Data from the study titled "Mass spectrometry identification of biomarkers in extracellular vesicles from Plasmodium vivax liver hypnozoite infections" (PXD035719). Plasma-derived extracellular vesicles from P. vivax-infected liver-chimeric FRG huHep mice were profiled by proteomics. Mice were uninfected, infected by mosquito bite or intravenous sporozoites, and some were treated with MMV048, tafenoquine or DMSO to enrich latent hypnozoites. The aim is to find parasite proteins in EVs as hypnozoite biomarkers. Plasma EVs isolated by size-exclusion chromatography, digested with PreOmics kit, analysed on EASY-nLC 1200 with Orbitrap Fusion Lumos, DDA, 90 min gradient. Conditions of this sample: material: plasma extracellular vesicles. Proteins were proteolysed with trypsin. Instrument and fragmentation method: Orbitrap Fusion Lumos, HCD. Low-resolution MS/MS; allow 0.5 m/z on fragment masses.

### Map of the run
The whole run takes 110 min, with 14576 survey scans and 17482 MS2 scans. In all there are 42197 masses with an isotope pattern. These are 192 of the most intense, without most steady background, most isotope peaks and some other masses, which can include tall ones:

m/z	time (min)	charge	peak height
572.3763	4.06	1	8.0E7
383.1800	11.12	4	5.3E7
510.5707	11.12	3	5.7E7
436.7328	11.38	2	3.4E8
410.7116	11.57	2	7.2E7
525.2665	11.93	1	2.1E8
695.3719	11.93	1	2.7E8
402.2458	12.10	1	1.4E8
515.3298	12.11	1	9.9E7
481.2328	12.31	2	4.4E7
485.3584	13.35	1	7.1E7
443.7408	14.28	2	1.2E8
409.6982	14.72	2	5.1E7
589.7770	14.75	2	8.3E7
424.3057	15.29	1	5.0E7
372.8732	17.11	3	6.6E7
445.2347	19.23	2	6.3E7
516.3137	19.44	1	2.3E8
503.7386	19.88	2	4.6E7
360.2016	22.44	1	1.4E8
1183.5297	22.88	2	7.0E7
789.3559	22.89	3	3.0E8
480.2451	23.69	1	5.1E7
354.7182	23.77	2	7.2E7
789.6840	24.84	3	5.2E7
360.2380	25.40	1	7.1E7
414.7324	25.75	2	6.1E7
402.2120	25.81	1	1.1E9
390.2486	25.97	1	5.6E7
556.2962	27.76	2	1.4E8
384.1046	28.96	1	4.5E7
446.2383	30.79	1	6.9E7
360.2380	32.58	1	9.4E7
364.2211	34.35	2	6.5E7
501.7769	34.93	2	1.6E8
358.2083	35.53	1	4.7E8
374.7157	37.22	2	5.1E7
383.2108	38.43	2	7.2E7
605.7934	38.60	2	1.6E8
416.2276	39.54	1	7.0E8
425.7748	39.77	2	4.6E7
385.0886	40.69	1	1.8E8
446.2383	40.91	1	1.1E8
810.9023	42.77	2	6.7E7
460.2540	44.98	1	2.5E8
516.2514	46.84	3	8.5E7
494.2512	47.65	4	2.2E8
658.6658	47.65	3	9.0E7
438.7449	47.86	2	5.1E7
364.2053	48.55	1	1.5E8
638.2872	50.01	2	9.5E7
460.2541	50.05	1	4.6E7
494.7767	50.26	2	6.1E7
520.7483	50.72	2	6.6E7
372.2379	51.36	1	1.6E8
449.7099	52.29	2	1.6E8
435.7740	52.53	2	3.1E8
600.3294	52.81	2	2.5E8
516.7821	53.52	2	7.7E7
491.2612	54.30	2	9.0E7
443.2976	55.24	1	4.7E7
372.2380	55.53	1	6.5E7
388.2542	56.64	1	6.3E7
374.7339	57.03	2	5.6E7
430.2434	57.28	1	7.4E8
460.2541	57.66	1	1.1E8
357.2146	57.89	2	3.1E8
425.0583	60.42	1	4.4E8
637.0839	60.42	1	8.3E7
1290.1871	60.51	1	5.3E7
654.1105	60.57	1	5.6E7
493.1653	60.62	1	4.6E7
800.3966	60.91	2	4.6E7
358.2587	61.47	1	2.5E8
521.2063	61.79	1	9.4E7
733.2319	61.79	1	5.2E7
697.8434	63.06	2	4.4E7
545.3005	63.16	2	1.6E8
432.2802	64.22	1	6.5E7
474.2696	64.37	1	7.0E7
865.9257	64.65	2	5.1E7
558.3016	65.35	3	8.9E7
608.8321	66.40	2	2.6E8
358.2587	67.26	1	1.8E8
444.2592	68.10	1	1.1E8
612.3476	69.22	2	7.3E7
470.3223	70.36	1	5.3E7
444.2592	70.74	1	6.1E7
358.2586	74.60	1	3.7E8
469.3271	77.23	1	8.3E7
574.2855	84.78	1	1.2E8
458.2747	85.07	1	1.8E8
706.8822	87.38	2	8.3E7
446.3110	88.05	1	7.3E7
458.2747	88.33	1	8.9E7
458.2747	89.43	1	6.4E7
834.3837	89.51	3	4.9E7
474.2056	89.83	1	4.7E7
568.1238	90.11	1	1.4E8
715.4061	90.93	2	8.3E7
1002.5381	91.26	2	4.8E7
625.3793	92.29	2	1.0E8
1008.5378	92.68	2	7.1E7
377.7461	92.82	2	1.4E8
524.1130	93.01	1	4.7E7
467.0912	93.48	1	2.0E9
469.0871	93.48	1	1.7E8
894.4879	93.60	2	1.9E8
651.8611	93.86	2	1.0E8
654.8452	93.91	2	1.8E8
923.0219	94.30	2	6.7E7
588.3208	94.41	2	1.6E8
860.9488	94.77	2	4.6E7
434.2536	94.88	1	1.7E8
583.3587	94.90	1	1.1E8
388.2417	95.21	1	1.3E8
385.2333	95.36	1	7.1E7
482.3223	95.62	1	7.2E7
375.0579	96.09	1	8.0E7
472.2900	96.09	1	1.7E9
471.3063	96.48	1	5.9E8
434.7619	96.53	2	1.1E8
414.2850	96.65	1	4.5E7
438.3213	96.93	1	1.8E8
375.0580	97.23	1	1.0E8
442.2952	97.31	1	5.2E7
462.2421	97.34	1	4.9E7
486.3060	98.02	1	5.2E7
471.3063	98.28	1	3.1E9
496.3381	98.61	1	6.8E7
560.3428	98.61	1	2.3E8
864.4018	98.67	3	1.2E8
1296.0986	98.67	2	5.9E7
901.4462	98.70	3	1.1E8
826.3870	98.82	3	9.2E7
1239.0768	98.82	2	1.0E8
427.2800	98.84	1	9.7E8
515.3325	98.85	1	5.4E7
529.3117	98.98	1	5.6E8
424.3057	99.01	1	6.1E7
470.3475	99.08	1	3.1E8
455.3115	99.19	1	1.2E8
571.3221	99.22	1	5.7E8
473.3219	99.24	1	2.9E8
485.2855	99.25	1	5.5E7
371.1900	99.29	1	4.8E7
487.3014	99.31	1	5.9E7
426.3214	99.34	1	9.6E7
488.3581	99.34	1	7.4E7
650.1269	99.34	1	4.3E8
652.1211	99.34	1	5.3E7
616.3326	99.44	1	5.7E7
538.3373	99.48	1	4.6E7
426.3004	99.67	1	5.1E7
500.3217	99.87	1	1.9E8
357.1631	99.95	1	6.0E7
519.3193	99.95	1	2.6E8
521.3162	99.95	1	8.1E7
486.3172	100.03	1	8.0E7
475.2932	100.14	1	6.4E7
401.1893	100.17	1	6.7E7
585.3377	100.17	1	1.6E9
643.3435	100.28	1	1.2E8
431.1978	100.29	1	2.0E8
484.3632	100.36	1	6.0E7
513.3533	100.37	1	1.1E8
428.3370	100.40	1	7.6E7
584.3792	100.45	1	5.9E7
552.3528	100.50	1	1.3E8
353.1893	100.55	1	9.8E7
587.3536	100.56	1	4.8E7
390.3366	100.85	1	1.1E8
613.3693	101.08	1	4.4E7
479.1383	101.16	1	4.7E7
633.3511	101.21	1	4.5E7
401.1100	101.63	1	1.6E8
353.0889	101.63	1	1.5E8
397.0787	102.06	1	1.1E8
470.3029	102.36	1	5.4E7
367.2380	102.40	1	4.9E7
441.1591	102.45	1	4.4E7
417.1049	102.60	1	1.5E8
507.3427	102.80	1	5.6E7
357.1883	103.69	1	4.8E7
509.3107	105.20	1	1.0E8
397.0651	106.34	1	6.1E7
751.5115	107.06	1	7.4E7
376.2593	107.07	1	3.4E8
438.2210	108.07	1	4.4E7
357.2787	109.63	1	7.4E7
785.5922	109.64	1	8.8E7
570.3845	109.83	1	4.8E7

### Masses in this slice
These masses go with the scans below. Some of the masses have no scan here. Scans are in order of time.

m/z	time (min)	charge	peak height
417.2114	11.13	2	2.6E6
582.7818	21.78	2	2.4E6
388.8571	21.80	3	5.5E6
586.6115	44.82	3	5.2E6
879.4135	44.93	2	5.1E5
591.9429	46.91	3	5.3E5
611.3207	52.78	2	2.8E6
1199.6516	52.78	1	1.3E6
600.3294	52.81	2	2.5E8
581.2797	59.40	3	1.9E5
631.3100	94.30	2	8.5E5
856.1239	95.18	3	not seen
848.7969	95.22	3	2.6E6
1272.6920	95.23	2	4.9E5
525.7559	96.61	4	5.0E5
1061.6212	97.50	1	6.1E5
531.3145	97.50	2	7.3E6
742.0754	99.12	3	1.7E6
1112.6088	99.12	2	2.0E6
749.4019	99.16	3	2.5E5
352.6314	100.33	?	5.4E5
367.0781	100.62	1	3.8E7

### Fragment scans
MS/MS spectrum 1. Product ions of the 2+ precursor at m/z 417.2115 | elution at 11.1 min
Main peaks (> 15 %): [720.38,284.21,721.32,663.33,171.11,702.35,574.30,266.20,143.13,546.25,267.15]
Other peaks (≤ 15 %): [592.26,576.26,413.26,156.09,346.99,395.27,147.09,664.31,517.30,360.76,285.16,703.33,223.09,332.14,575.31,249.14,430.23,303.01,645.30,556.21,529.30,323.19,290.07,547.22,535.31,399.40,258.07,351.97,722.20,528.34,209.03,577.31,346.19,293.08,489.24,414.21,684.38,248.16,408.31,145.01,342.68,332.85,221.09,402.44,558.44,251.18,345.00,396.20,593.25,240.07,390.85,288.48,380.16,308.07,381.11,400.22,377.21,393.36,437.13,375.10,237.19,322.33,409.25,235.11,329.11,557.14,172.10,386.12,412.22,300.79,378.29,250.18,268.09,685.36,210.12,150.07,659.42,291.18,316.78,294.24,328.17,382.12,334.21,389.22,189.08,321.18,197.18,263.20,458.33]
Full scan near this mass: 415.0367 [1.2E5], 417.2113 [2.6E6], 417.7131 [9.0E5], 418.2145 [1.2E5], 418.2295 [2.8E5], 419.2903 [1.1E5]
Best candidate: LGSYEHK
Chance of being right: 99%
Fragment matches: 143.13 [a2] | 147.09 [y1] | 171.11 [b2] | 240.07 [b3-H2O] | 258.07 [b3] | 266.20 [y2-H2O] | 284.21 [y2] | 360.76 [y6^2+] | 395.27 [y3-H2O] | 413.26 [y3] | 414.21 [y3 M+1] | 576.26 [y4] | 577.31 [y4 M+1] | 645.30 [y5-H2O] | 663.33 [y5] | 664.31 [y5 M+1] | 702.35 [y6-H2O] | 720.38 [y6] | 721.32 [y6 M+1]

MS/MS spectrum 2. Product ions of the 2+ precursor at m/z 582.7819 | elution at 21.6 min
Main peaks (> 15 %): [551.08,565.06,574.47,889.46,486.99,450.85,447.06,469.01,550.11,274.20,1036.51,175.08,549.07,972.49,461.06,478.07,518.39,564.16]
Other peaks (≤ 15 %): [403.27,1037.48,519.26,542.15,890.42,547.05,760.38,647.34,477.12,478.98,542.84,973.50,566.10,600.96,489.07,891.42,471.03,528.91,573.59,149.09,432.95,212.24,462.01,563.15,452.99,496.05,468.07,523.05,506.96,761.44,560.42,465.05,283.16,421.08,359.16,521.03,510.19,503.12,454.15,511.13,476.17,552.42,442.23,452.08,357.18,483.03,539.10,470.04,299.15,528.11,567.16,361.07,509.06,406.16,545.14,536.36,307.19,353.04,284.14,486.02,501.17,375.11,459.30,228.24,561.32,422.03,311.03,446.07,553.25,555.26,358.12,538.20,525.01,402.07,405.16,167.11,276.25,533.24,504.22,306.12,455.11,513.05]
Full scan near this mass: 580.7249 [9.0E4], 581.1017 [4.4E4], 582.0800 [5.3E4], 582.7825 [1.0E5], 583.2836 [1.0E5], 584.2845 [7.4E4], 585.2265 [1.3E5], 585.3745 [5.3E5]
Best candidate: KM(+15.99)ELEDEVR
Chance of being right: 99%
Fragment matches: 175.08 [y1] | 274.20 [y2] | 276.25 [b2] | 403.27 [y3] | 405.16 [b3] | 518.39 [b4 or y4] | 647.34 [y5 or b5] | 760.38 [y6] | 761.44 [y6 M+1] | 889.46 [y7] | 890.42 [y7 M+1] | 972.49 [b8-H2O] | 1036.51 [y8] | 1037.48 [y8 M+1]

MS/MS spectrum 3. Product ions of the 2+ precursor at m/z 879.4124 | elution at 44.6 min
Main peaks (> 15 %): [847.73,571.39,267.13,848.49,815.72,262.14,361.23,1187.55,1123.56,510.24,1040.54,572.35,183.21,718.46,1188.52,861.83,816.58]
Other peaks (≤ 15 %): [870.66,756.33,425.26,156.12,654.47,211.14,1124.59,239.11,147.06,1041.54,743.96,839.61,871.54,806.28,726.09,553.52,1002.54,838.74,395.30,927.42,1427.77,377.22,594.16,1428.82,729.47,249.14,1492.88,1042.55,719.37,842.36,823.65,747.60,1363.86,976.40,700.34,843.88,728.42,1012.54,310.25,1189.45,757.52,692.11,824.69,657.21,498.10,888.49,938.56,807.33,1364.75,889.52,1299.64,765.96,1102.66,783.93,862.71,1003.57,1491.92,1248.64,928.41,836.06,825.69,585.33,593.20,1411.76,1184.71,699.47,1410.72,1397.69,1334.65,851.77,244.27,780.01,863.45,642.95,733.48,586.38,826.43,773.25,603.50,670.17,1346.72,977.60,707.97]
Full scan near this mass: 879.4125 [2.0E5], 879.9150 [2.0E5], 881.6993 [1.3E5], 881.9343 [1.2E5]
Best candidate: HEQDM(+15.99)VNGIM(+15.99)PIVDK
Chance of being right: 99%
Fragment matches: 147.06 [y1] | 239.11 [a2] | 244.27 [y2-H2O] | 249.14 [b2-H2O] | 262.14 [y2] | 267.13 [b2] | 361.23 [y3] | 377.22 [b3-H2O] | 395.30 [b3] | 510.24 [b4] | 571.39 [y5] | 572.35 [y5 M+1] | 657.21 [b5] | 700.34 [y6-H2O] | 718.46 [y6] | 719.37 [y6 M+1] | 728.42 [a6] | 756.33 [b6] | 757.52 [b6 M+1] | 842.36 [a7] | 870.66 [p-H2O^2+] | 888.49 [y8] | 927.42 [b8] | 928.41 [b8 M+1] | 1002.54 [y9] | 1003.57 [y9 M+1] | 1012.54 [a9] | 1040.54 [b9] | 1041.54 [b9 M+1] | 1187.55 [b10] | 1188.52 [b10 M+1] | 1248.64 [y11] | 1346.72 [y12-NH3] | 1397.69 [b12]

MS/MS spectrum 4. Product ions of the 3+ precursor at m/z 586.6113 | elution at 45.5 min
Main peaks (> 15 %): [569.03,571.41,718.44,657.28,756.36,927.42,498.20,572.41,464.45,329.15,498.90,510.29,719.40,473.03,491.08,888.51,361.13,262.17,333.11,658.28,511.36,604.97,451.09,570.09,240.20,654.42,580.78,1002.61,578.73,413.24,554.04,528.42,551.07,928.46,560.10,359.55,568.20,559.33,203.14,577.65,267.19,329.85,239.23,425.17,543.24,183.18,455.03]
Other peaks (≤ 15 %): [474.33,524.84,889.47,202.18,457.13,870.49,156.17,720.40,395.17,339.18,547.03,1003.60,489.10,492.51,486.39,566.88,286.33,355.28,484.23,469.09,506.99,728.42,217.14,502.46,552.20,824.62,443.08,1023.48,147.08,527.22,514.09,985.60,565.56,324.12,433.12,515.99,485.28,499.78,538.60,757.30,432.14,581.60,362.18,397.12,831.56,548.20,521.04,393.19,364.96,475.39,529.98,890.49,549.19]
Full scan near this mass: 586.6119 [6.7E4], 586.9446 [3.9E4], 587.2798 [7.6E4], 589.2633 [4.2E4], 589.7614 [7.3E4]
The same neutral mass as scan 3, at another charge. Shared peaks include that scan's b6, b8, y1, y2, y5, y6, y8 and y9.
Best candidate: HEQDM(+15.99)VNGIM(+15.99)PIVDK
Chance of being right: 99%
Fragment matches: 147.08 [y1] | 262.17 [y2] | 267.19 [b2] | 329.15 [b5^2+] | 395.17 [b3] | 464.45 [b8^2+] | 474.33 [y4] | 510.29 [b4] | 521.04 [b9^2+] | 571.41 [y5] | 572.41 [y5 M+1] | 657.28 [b5] | 658.28 [b5 M+1] | 718.44 [y6] | 719.40 [y6 M+1] | 756.36 [b6] | 757.30 [b6 M+1] | 831.56 [y7] | 870.49 [b7 or y8-H2O] | 888.51 [y8] | 889.47 [y8 M+1] | 927.42 [b8] | 928.46 [b8 M+1] | 1002.61 [y9] | 1003.60 [y9 M+1]

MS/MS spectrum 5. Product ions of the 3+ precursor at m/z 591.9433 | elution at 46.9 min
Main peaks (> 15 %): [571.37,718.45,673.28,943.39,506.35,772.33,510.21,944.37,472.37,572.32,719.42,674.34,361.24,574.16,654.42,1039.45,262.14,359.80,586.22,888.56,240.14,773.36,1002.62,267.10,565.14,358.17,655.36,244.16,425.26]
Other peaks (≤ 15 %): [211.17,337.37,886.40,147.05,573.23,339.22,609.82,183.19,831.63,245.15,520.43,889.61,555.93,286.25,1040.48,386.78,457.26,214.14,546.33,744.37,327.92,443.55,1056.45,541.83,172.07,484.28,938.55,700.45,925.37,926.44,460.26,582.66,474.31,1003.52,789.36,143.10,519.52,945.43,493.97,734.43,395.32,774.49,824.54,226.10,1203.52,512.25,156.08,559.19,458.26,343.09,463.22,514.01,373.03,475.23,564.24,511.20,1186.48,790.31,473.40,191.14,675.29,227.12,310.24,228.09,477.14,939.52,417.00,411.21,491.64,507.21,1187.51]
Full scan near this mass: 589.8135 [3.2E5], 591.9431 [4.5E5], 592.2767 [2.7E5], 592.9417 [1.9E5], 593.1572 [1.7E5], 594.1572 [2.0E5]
Relative to scan 4, the neutral mass is about 16.00 Da heavier. The peaks in common include scan 4's y1, y2, y4, y5, y6, y7, y8 and y9. Moved by the same mass, divided by the ion's charge: scan 4's b5 to 673.28, b5^2+ to 337.37, b6 to 772.33, b8 to 943.39, b8^2+ to 472.37.
Best candidate: HEQDM(+31.99)VNGIM(+15.99)PIVDK
Chance of being right: 90%
Fragment matches: 147.05 [y1] | 244.16 [y2-H2O] | 262.14 [y2] | 267.10 [b2] | 286.25 [y5^2+] | 337.37 [b5^2+] | 359.80 [y6^2+] | 361.24 [y3] | 386.78 [b6^2+] | 395.32 [b3] | 457.26 [y4-NH3] | 463.22 [b8-H2O^2+] | 472.37 [b8^2+] | 474.31 [y4] | 510.21 [b4] | 511.20 [b4 M+1] | 571.37 [y5] | 572.32 [y5 M+1] | 586.22 [p-H2O^3+] | 673.28 [b5] | 674.34 [b5 M+1] | 700.45 [y6-H2O] | 718.45 [y6] | 719.42 [y6 M+1] | 744.37 [a6] | 772.33 [b6] | 773.36 [b6 M+1] | 831.63 [y7] | 886.40 [b7] | 888.56 [y8] | 889.61 [y8 M+1] | 925.37 [b8-H2O] | 943.39 [b8] | 944.37 [b8 M+1] | 1002.62 [y9] | 1003.52 [y9 M+1] | 1039.45 [b9-NH3] | 1040.48 [b9-NH3 M+1] | 1056.45 [b9] | 1186.48 [b10-NH3] | 1187.51 [b10-NH3 M+1] | 1203.52 [b10]

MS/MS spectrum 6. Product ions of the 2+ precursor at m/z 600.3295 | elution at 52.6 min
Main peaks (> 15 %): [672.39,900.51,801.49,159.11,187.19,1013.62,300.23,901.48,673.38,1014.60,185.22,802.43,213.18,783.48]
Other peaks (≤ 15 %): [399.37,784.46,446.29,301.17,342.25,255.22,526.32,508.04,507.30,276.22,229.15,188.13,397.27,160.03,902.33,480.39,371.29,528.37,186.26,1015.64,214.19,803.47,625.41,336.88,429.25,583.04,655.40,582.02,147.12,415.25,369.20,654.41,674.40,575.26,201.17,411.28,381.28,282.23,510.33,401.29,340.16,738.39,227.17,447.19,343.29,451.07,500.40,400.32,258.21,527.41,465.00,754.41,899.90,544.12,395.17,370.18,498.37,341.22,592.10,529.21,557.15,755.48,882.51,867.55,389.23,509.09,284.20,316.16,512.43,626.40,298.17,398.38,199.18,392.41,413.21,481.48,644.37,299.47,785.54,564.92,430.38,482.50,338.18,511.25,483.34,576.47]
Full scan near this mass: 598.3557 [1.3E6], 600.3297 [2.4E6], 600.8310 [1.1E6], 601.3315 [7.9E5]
Best candidate: SVIVEPEGIEK
Chance of being right: 99%
Fragment matches: 147.12 [y1] | 159.11 [a2] | 187.19 [b2] | 276.22 [y2] | 282.23 [b3-H2O] | 300.23 [b3] | 336.88 [y6^2+] | 381.28 [b4-H2O] | 399.37 [b4] | 400.32 [b4 M+1] | 401.29 [y7^2+] | 429.25 [y4-NH3] | 430.38 [y4-NH3 M+1] | 446.29 [y4] | 447.19 [y4 M+1] | 500.40 [a5] | 507.30 [y9^2+] | 510.33 [b5-H2O] | 528.37 [b5] | 529.21 [b5 M+1] | 575.26 [y5] | 625.41 [b6] | 626.40 [b6 M+1] | 654.41 [y6-H2O] | 655.40 [y6-NH3] | 672.39 [y6] | 673.38 [y6 M+1] | 783.48 [y7-H2O or a8] | 801.49 [y7] | 802.43 [y7 M+1] | 900.51 [y8] | 901.48 [y8 M+1] | 1013.62 [y9] | 1014.60 [y9 M+1]

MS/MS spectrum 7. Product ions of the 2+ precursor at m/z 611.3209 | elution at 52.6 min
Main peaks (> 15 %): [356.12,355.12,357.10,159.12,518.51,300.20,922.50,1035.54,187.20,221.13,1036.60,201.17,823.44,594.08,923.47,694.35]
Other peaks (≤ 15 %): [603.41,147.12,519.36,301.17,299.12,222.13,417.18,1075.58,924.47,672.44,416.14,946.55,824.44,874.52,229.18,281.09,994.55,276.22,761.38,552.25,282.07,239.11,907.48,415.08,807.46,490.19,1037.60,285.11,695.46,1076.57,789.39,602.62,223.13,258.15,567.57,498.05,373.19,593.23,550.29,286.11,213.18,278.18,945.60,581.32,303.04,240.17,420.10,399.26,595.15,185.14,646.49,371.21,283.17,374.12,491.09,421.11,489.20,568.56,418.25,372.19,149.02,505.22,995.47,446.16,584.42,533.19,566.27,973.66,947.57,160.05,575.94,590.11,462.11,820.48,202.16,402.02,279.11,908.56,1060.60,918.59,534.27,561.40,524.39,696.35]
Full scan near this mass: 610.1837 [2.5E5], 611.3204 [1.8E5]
Compared with scan 6, this peptide measures about 21.98 Da heavier. Shared peaks include that scan's b2, b3, b4, y1, y2 and y6. Moved by the same mass, divided by the ion's charge: scan 6's b5 to 550.29, y7 to 823.44, y8 to 922.50, y9 to 1035.54, y9^2+ to 518.51.
Best candidate: SVIVEPEGIEK and a sodium ion in place of a proton (+21.982 Da), position not fixed by the fragments
Chance of being right: 90%
Fragment matches: 147.12 [y1] | 159.12 [a2] | 187.20 [b2] | 258.15 [y2-H2O] | 276.22 [y2] | 300.20 [b3] | 399.26 [b4] | 518.51 [y9^2+] | 550.29 [b5] | 672.44 [y6] | 823.44 [y7] | 824.44 [y7 M+1] | 918.59 [a9] | 922.50 [y8] | 923.47 [y8 M+1] | 946.55 [b9] | 947.57 [b9 M+1] | 1035.54 [y9] | 1036.60 [y9 M+1] | 1075.58 [b10] | 1076.57 [b10 M+1]

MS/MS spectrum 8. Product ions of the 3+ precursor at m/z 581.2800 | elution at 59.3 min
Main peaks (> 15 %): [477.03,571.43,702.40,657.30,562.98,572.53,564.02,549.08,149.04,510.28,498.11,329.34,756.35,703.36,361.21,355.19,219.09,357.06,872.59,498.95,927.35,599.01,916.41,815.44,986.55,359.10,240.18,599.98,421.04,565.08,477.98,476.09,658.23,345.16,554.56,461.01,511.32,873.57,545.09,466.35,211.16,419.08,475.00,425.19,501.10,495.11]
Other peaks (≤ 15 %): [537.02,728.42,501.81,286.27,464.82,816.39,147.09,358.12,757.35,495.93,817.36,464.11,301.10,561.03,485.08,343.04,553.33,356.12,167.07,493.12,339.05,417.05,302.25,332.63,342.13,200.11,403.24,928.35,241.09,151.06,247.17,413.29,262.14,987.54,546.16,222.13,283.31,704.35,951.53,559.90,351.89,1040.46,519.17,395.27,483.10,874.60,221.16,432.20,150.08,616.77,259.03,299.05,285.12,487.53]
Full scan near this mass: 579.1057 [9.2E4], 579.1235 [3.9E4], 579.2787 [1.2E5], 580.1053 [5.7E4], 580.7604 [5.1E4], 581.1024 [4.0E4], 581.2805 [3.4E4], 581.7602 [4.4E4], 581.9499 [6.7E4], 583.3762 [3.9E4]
Compared with scan 3, this peptide measures about 15.99 Da lighter. Recurring here: that scan's b5, b6, b8, b9, y1, y2, y3 and y5. Moved by the same mass: scan 3's y6 to 702.40, y8 to 872.59, y9 to 986.55.
Best candidate: HEQDM(+15.99)VNGIMPIVDK
Chance of being right: 99%
Fragment matches: 147.09 [y1] | 262.14 [y2] | 329.34 [b5^2+] | 361.21 [y3] | 395.27 [b3] | 510.28 [b4] | 553.33 [y5-H2O] | 571.43 [y5] | 572.53 [y5 M+1] | 657.30 [b5] | 658.23 [b5 M+1] | 702.40 [y6] | 703.36 [y6 M+1] | 756.35 [b6] | 757.35 [b6 M+1] | 815.44 [y7] | 816.39 [y7 M+1] | 872.59 [y8] | 873.57 [y8 M+1] | 927.35 [b8] | 928.35 [b8 M+1] | 986.55 [y9] | 987.54 [y9 M+1] | 1040.46 [b9]

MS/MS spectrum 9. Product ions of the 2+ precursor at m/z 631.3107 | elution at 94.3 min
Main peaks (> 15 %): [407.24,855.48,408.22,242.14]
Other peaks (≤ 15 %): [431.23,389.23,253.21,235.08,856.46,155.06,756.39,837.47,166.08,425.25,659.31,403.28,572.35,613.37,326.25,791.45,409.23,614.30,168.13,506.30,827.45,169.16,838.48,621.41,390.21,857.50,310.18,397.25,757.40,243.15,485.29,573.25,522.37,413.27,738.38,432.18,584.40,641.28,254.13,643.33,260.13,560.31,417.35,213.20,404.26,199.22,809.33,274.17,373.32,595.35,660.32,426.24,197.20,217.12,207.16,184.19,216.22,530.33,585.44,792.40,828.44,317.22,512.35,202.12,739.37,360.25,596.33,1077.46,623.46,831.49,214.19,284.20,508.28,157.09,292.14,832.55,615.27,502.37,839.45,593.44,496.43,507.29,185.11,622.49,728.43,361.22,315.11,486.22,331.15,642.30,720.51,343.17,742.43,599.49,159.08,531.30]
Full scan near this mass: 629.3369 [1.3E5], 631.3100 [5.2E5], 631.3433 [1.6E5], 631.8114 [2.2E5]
Best candidate: M(+15.99)SPVPDLVPGSF
Chance of being right: 95%
Fragment matches: 166.08 [y1] | 207.16 [a2] | 217.12 [b2-H2O] | 235.08 [b2] | 253.21 [y2] | 310.18 [y3] | 389.23 [y4-H2O] | 403.28 [a4] | 407.24 [y4] | 408.22 [y4 M+1] | 413.27 [b4-H2O] | 431.23 [b4] | 432.18 [b4 M+1] | 506.30 [y5] | 507.29 [y5 M+1] | 643.33 [b6] | 738.38 [b7-H2O] | 739.37 [b7-H2O M+1] | 756.39 [b7] | 757.40 [b7 M+1] | 827.45 [a8] | 837.47 [b8-H2O] | 838.48 [b8-H2O M+1] | 855.48 [b8] | 856.46 [b8 M+1]

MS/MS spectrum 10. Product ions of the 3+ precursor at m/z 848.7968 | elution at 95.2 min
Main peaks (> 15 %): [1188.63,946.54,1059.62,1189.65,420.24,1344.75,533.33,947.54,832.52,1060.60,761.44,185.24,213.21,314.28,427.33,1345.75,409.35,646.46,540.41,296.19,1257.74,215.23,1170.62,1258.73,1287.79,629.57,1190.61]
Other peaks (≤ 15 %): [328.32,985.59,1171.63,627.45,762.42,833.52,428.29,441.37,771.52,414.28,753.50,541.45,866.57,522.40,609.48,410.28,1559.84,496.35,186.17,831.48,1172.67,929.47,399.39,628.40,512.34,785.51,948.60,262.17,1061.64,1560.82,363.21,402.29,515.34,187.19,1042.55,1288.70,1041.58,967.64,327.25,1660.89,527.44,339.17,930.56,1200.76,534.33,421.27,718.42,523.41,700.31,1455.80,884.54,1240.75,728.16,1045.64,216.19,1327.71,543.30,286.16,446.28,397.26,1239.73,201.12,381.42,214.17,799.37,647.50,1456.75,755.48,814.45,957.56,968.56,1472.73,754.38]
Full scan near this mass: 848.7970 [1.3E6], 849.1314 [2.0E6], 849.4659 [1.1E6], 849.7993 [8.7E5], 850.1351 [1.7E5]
Best candidate: LVTLLSGSLTSQGVELNADILGTDK
Chance of being right: 99%
Fragment matches: 185.24 [a2] | 213.21 [b2] | 262.17 [y2] | 286.16 [a3] | 296.19 [b3-H2O] | 314.28 [b3] | 363.21 [y3] | 381.42 [y7^2+] | 402.29 [y4-H2O] | 409.35 [b4-H2O] | 410.28 [b4-H2O M+1] | 420.24 [y4] | 421.27 [y4 M+1] | 427.33 [b4] | 515.34 [y5-H2O] | 522.40 [b5-H2O] | 533.33 [y5] | 534.33 [y5 M+1] | 540.41 [b5] | 541.45 [b5 M+1] | 609.48 [b6-H2O] | 627.45 [b6] | 629.57 [b13^2+] | 646.46 [y6] | 647.50 [y6 M+1] | 753.50 [b8-H2O] | 754.38 [b8-H2O M+1] | 761.44 [y7] | 762.42 [y7 M+1] | 771.52 [b8] | 814.45 [y8-H2O] | 832.52 [y8] | 833.52 [y8 M+1] | 866.57 [b9-H2O] | 884.54 [b9] | 929.47 [y9-NH3] | 946.54 [y9] | 947.54 [y9 M+1] | 957.56 [a10] | 967.64 [b10-H2O] | 968.56 [b10-H2O M+1] | 985.59 [b10] | 1041.58 [y10-H2O] | 1042.55 [y10-NH3] | 1059.62 [y10] | 1060.60 [y10 M+1] | 1170.62 [y11-H2O] | 1188.63 [y11] | 1189.65 [y11 M+1] | 1200.76 [b12] | 1239.73 [b13-H2O] | 1240.75 [b13-NH3] | 1257.74 [b13] | 1258.73 [b13 M+1] | 1287.79 [y12] | 1288.70 [y12 M+1] | 1327.71 [y13-NH3] | 1344.75 [y13] | 1345.75 [y13 M+1] | 1455.80 [y14-NH3] | 1456.75 [y14-NH3 M+1] | 1472.73 [y14] | 1559.84 [y15] | 1560.82 [y15 M+1] | 1660.89 [y16]

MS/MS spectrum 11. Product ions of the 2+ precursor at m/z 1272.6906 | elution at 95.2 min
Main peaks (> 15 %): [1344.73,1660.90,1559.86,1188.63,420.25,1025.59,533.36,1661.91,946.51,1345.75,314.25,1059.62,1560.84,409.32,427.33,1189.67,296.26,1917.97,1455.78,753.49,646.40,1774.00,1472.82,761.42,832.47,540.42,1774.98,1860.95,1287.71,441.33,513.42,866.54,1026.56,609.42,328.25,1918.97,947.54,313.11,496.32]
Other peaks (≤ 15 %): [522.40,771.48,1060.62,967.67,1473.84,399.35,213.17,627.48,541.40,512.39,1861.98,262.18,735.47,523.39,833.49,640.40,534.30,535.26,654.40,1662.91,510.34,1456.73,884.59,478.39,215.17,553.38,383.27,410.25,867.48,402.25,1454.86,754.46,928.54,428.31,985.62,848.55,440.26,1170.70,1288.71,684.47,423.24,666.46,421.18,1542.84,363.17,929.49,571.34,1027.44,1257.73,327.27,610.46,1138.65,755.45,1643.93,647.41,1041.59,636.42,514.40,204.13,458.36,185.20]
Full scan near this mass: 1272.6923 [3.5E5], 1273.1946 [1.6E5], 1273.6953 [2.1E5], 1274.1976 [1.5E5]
The same neutral mass as scan 10, at another charge and at about the same time. The peaks in common include that scan's y9, y10, y11, y12, y13, y14, y15 and y16.
Best candidate: LVTLLSGSLTSQGVELNADILGTDK
Chance of being right: 99%
Fragment matches: 185.20 [a2] | 213.17 [b2] | 262.18 [y2] | 296.26 [b3-H2O] | 314.25 [b3] | 363.17 [y3] | 399.35 [a4] | 402.25 [y4-H2O] | 409.32 [b4-H2O] | 410.25 [b4-H2O M+1] | 420.25 [y4] | 421.18 [y4 M+1] | 427.33 [b4] | 428.31 [b4 M+1] | 512.39 [a5] | 522.40 [b5-H2O] | 533.36 [y5] | 534.30 [y5 M+1] | 540.42 [b5] | 609.42 [b6-H2O] | 627.48 [b6] | 646.40 [y6] | 647.41 [y6 M+1] | 666.46 [b7-H2O] | 684.47 [b7] | 753.49 [b8-H2O] | 754.46 [b8-H2O M+1] | 761.42 [y7] | 771.48 [b8] | 832.47 [y8] | 833.49 [y8 M+1] | 866.54 [b9-H2O] | 867.48 [b9-H2O M+1] | 884.59 [b9] | 928.54 [y9-H2O] | 946.51 [y9] | 947.54 [y9 M+1] | 967.67 [b10-H2O] | 985.62 [b10] | 1041.59 [y10-H2O] | 1059.62 [y10] | 1060.62 [y10 M+1] | 1170.70 [y11-H2O] | 1188.63 [y11] | 1189.67 [y11 M+1] | 1257.73 [b13] | 1287.71 [y12] | 1288.71 [y12 M+1] | 1344.73 [y13] | 1345.75 [y13 M+1] | 1455.78 [y14-NH3] | 1456.73 [y14-NH3 M+1] | 1472.82 [y14] | 1473.84 [y14 M+1] | 1542.84 [y15-NH3] | 1559.86 [y15] | 1560.84 [y15 M+1] | 1643.93 [y16-NH3] | 1660.90 [y16] | 1661.91 [y16 M+1] | 1774.00 [y17] | 1774.98 [y17 M+1] | 1860.95 [y18] | 1861.98 [y18 M+1] | 1917.97 [y19] | 1918.97 [y19 M+1]

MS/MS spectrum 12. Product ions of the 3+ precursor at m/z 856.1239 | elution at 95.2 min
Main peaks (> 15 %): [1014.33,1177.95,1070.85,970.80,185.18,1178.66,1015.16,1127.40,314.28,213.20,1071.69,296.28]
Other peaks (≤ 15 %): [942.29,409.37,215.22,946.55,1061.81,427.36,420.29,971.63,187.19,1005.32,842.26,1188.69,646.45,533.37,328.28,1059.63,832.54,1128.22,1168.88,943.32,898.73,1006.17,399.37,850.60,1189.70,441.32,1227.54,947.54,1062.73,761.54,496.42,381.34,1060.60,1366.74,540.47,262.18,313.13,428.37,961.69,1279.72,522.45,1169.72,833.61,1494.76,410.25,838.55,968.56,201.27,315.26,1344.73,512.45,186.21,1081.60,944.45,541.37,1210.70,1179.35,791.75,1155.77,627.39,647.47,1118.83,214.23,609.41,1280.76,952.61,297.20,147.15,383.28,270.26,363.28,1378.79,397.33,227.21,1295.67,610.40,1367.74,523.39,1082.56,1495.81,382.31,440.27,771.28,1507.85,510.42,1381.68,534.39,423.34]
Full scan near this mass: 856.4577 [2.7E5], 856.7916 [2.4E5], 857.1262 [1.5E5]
Best candidate: no confident match

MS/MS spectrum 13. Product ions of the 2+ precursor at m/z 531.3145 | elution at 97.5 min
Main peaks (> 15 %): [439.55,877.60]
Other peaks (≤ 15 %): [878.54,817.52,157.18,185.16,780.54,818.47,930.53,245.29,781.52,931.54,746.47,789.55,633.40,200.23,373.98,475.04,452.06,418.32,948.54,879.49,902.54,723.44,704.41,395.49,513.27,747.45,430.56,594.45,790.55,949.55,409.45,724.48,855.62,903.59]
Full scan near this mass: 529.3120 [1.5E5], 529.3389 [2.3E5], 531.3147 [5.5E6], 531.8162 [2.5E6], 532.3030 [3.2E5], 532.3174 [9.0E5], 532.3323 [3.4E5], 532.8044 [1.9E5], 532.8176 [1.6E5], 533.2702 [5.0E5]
Best candidate: LAPGELTIIL plus a sodium ion in place of a proton (+21.982 Da), site not determined
Chance of being right: 90%
Fragment matches: 157.18 [a2] | 185.16 [b2] | 245.29 [y2] | 704.41 [b7] | 780.54 [y7] | 781.52 [y7 M+1] | 789.55 [a8] | 817.52 [b8] | 818.47 [b8 M+1] | 877.60 [y8] | 878.54 [y8 M+1]

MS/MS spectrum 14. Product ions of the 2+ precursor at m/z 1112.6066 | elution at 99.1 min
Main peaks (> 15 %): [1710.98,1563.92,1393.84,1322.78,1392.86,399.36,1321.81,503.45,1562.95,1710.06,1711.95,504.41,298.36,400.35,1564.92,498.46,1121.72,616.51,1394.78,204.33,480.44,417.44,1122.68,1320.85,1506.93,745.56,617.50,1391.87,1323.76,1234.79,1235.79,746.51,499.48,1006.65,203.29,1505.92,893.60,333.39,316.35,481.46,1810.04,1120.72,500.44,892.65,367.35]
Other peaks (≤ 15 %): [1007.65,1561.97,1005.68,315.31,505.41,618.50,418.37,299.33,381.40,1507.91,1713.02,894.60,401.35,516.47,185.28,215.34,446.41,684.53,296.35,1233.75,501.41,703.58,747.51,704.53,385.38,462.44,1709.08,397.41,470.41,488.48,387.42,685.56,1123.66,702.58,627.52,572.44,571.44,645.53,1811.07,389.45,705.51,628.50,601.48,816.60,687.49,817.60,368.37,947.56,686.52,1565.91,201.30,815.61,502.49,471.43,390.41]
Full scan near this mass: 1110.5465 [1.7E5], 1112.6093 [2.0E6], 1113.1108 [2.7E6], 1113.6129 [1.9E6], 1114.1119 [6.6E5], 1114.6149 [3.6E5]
Best candidate: TTLTVFGLASLDLFEIGLEGK
Chance of being right: 99%
Fragment matches: 185.28 [b2-H2O] | 203.29 [b2] | 204.33 [y2] | 298.36 [b3-H2O] | 315.31 [y3-H2O] | 316.35 [b3] | 333.39 [y3] | 389.45 [a4] | 399.36 [b4-H2O] | 417.44 [b4] | 446.41 [y4] | 488.48 [a5] | 498.46 [b5-H2O] | 503.45 [y5] | 516.47 [b5] | 616.51 [y6] | 645.53 [b6-H2O] | 702.58 [b7-H2O] | 745.56 [y7] | 815.61 [b8-H2O] | 892.65 [y8] | 1005.68 [y9] | 1120.72 [y10] | 1233.75 [y11] | 1320.85 [y12] | 1391.87 [y13] | 1561.97 [y15] | 1709.08 [y16]

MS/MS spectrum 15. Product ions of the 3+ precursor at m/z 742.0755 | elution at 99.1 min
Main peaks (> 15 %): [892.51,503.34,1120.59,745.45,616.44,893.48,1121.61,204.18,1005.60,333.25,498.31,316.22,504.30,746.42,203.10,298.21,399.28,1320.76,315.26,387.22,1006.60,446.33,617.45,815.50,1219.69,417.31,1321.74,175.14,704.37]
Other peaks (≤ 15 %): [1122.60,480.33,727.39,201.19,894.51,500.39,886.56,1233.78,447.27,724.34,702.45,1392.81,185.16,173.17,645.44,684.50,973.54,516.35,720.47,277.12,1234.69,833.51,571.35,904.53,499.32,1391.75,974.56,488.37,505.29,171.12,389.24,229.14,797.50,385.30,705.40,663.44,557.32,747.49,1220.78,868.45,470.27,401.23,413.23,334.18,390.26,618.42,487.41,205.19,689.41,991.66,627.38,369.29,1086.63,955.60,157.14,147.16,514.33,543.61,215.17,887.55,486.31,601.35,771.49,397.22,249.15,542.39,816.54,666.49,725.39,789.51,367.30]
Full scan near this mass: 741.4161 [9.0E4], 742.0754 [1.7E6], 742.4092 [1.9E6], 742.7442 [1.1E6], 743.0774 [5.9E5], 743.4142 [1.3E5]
The same neutral mass as scan 14, at another charge and at about the same time. Shared peaks include scan 14's y6, y7, y8, y9, y10, y11, y12 and y13.
Best candidate: TTLTVFGLASLDLFEIGLEGK
Chance of being right: 99%
Fragment matches: 147.16 [y1] | 175.14 [a2] | 185.16 [b2-H2O] | 203.10 [b2] | 204.18 [y2] | 298.21 [b3-H2O] | 316.22 [b3] | 333.25 [y3] | 389.24 [a4] | 399.28 [b4-H2O] | 417.31 [b4] | 446.33 [y4] | 486.31 [y5-NH3] | 487.41 [b10-H2O^2+] | 488.37 [a5] | 498.31 [b5-H2O] | 499.32 [b5-H2O M+1] | 503.34 [y5] | 504.30 [y5 M+1] | 516.35 [b5] | 601.35 [b12-H2O^2+] | 616.44 [y6] | 645.44 [b6-H2O] | 663.44 [b6] | 702.45 [b7-H2O] | 720.47 [b7] | 727.39 [y7-H2O] | 745.45 [y7] | 746.42 [y7 M+1] | 815.50 [b8-H2O] | 816.54 [b8-H2O M+1] | 833.51 [b8] | 886.56 [b9-H2O] | 887.55 [b9-H2O M+1] | 892.51 [y8] | 893.48 [y8 M+1] | 904.53 [b9 or y17^2+] | 973.54 [b10-H2O] | 991.66 [b10] | 1005.60 [y9] | 1006.60 [y9 M+1] | 1086.63 [b11-H2O] | 1120.59 [y10] | 1121.61 [y10 M+1] | 1219.69 [b12] | 1220.78 [b12 M+1] | 1233.78 [y11] | 1234.69 [y11 M+1] | 1320.76 [y12] | 1321.74 [y12 M+1] | 1391.75 [y13]

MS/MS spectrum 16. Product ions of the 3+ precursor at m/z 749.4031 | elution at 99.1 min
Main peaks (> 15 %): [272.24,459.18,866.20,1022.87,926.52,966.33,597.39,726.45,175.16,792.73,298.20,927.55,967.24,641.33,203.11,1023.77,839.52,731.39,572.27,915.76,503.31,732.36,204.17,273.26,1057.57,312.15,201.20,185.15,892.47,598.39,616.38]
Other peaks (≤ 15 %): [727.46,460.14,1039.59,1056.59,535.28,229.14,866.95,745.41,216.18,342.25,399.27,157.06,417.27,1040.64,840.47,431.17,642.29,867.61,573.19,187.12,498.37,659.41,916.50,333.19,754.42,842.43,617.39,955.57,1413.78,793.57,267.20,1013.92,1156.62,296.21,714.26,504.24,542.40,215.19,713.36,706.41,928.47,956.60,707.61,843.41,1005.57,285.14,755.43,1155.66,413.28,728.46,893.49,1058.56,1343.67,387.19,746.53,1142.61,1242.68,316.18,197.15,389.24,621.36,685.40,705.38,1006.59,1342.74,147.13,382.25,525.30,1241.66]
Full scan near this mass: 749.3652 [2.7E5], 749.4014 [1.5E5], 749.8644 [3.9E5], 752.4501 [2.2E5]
Relative to scan 15, the neutral mass is about 21.98 Da heavier. Shared peaks include that scan's b4, y1, y3, y5, y6, y7, y8 and y9. Moved by the same mass: scan 15's b12 to 1241.66, y10 to 1142.61, y12 to 1342.74, y13 to 1413.78.
Best candidate: TTLTVFGLASLDLFEIGLEGK and a sodium ion in place of a proton (+21.982 Da), position not fixed by the fragments
Chance of being right: 90%
Fragment matches: 147.13 [y1] | 175.16 [a2] | 185.15 [b2-H2O] | 187.12 [y2-NH3] | 203.11 [b2] | 298.20 [b3-H2O] | 333.19 [y3] | 399.27 [b4-H2O] | 417.27 [b4] | 498.37 [b5-H2O] | 503.31 [y5] | 504.24 [y5 M+1] | 572.27 [y10^2+] | 616.38 [y6] | 617.39 [y6 M+1] | 621.36 [b12^2+] | 745.41 [y7] | 746.53 [y7 M+1] | 792.73 [y15^2+] | 866.20 [y16^2+] | 892.47 [y8] | 893.49 [y8 M+1] | 915.76 [y17^2+] | 966.33 [y18^2+] | 1005.57 [y9] | 1022.87 [y19^2+] | 1142.61 [y10] | 1241.66 [b12] | 1342.74 [y12] | 1413.78 [y13]

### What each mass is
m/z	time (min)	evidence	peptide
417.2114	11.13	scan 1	LGSYEHK
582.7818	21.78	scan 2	KM(+15.99)ELEDEVR
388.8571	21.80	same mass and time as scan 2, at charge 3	KM(+15.99)ELEDEVR
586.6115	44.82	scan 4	HEQDM(+15.99)VNGIM(+15.99)PIVDK
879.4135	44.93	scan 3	HEQDM(+15.99)VNGIM(+15.99)PIVDK
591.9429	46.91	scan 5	HEQDM(+31.99)VNGIM(+15.99)PIVDK
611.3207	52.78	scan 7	SVIVEPEGIEK, carrying a sodium ion in place of a proton (+21.982 Da) at an undetermined site
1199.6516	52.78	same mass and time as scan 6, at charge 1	SVIVEPEGIEK
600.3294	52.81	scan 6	SVIVEPEGIEK
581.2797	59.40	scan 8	HEQDM(+15.99)VNGIMPIVDK
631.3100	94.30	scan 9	M(+15.99)SPVPDLVPGSF
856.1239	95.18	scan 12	unassigned
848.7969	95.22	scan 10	LVTLLSGSLTSQGVELNADILGTDK
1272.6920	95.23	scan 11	LVTLLSGSLTSQGVELNADILGTDK
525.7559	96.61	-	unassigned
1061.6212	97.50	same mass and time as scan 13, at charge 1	LAPGELTIIL, carrying a sodium ion in place of a proton (+21.982 Da) at an undetermined site
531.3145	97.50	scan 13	LAPGELTIIL with a sodium ion in place of a proton (+21.982 Da) (unlocalised)
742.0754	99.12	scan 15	TTLTVFGLASLDLFEIGLEGK
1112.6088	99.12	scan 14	TTLTVFGLASLDLFEIGLEGK
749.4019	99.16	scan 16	TTLTVFGLASLDLFEIGLEGK and a sodium ion in place of a proton (+21.982 Da), position not fixed by the fragments
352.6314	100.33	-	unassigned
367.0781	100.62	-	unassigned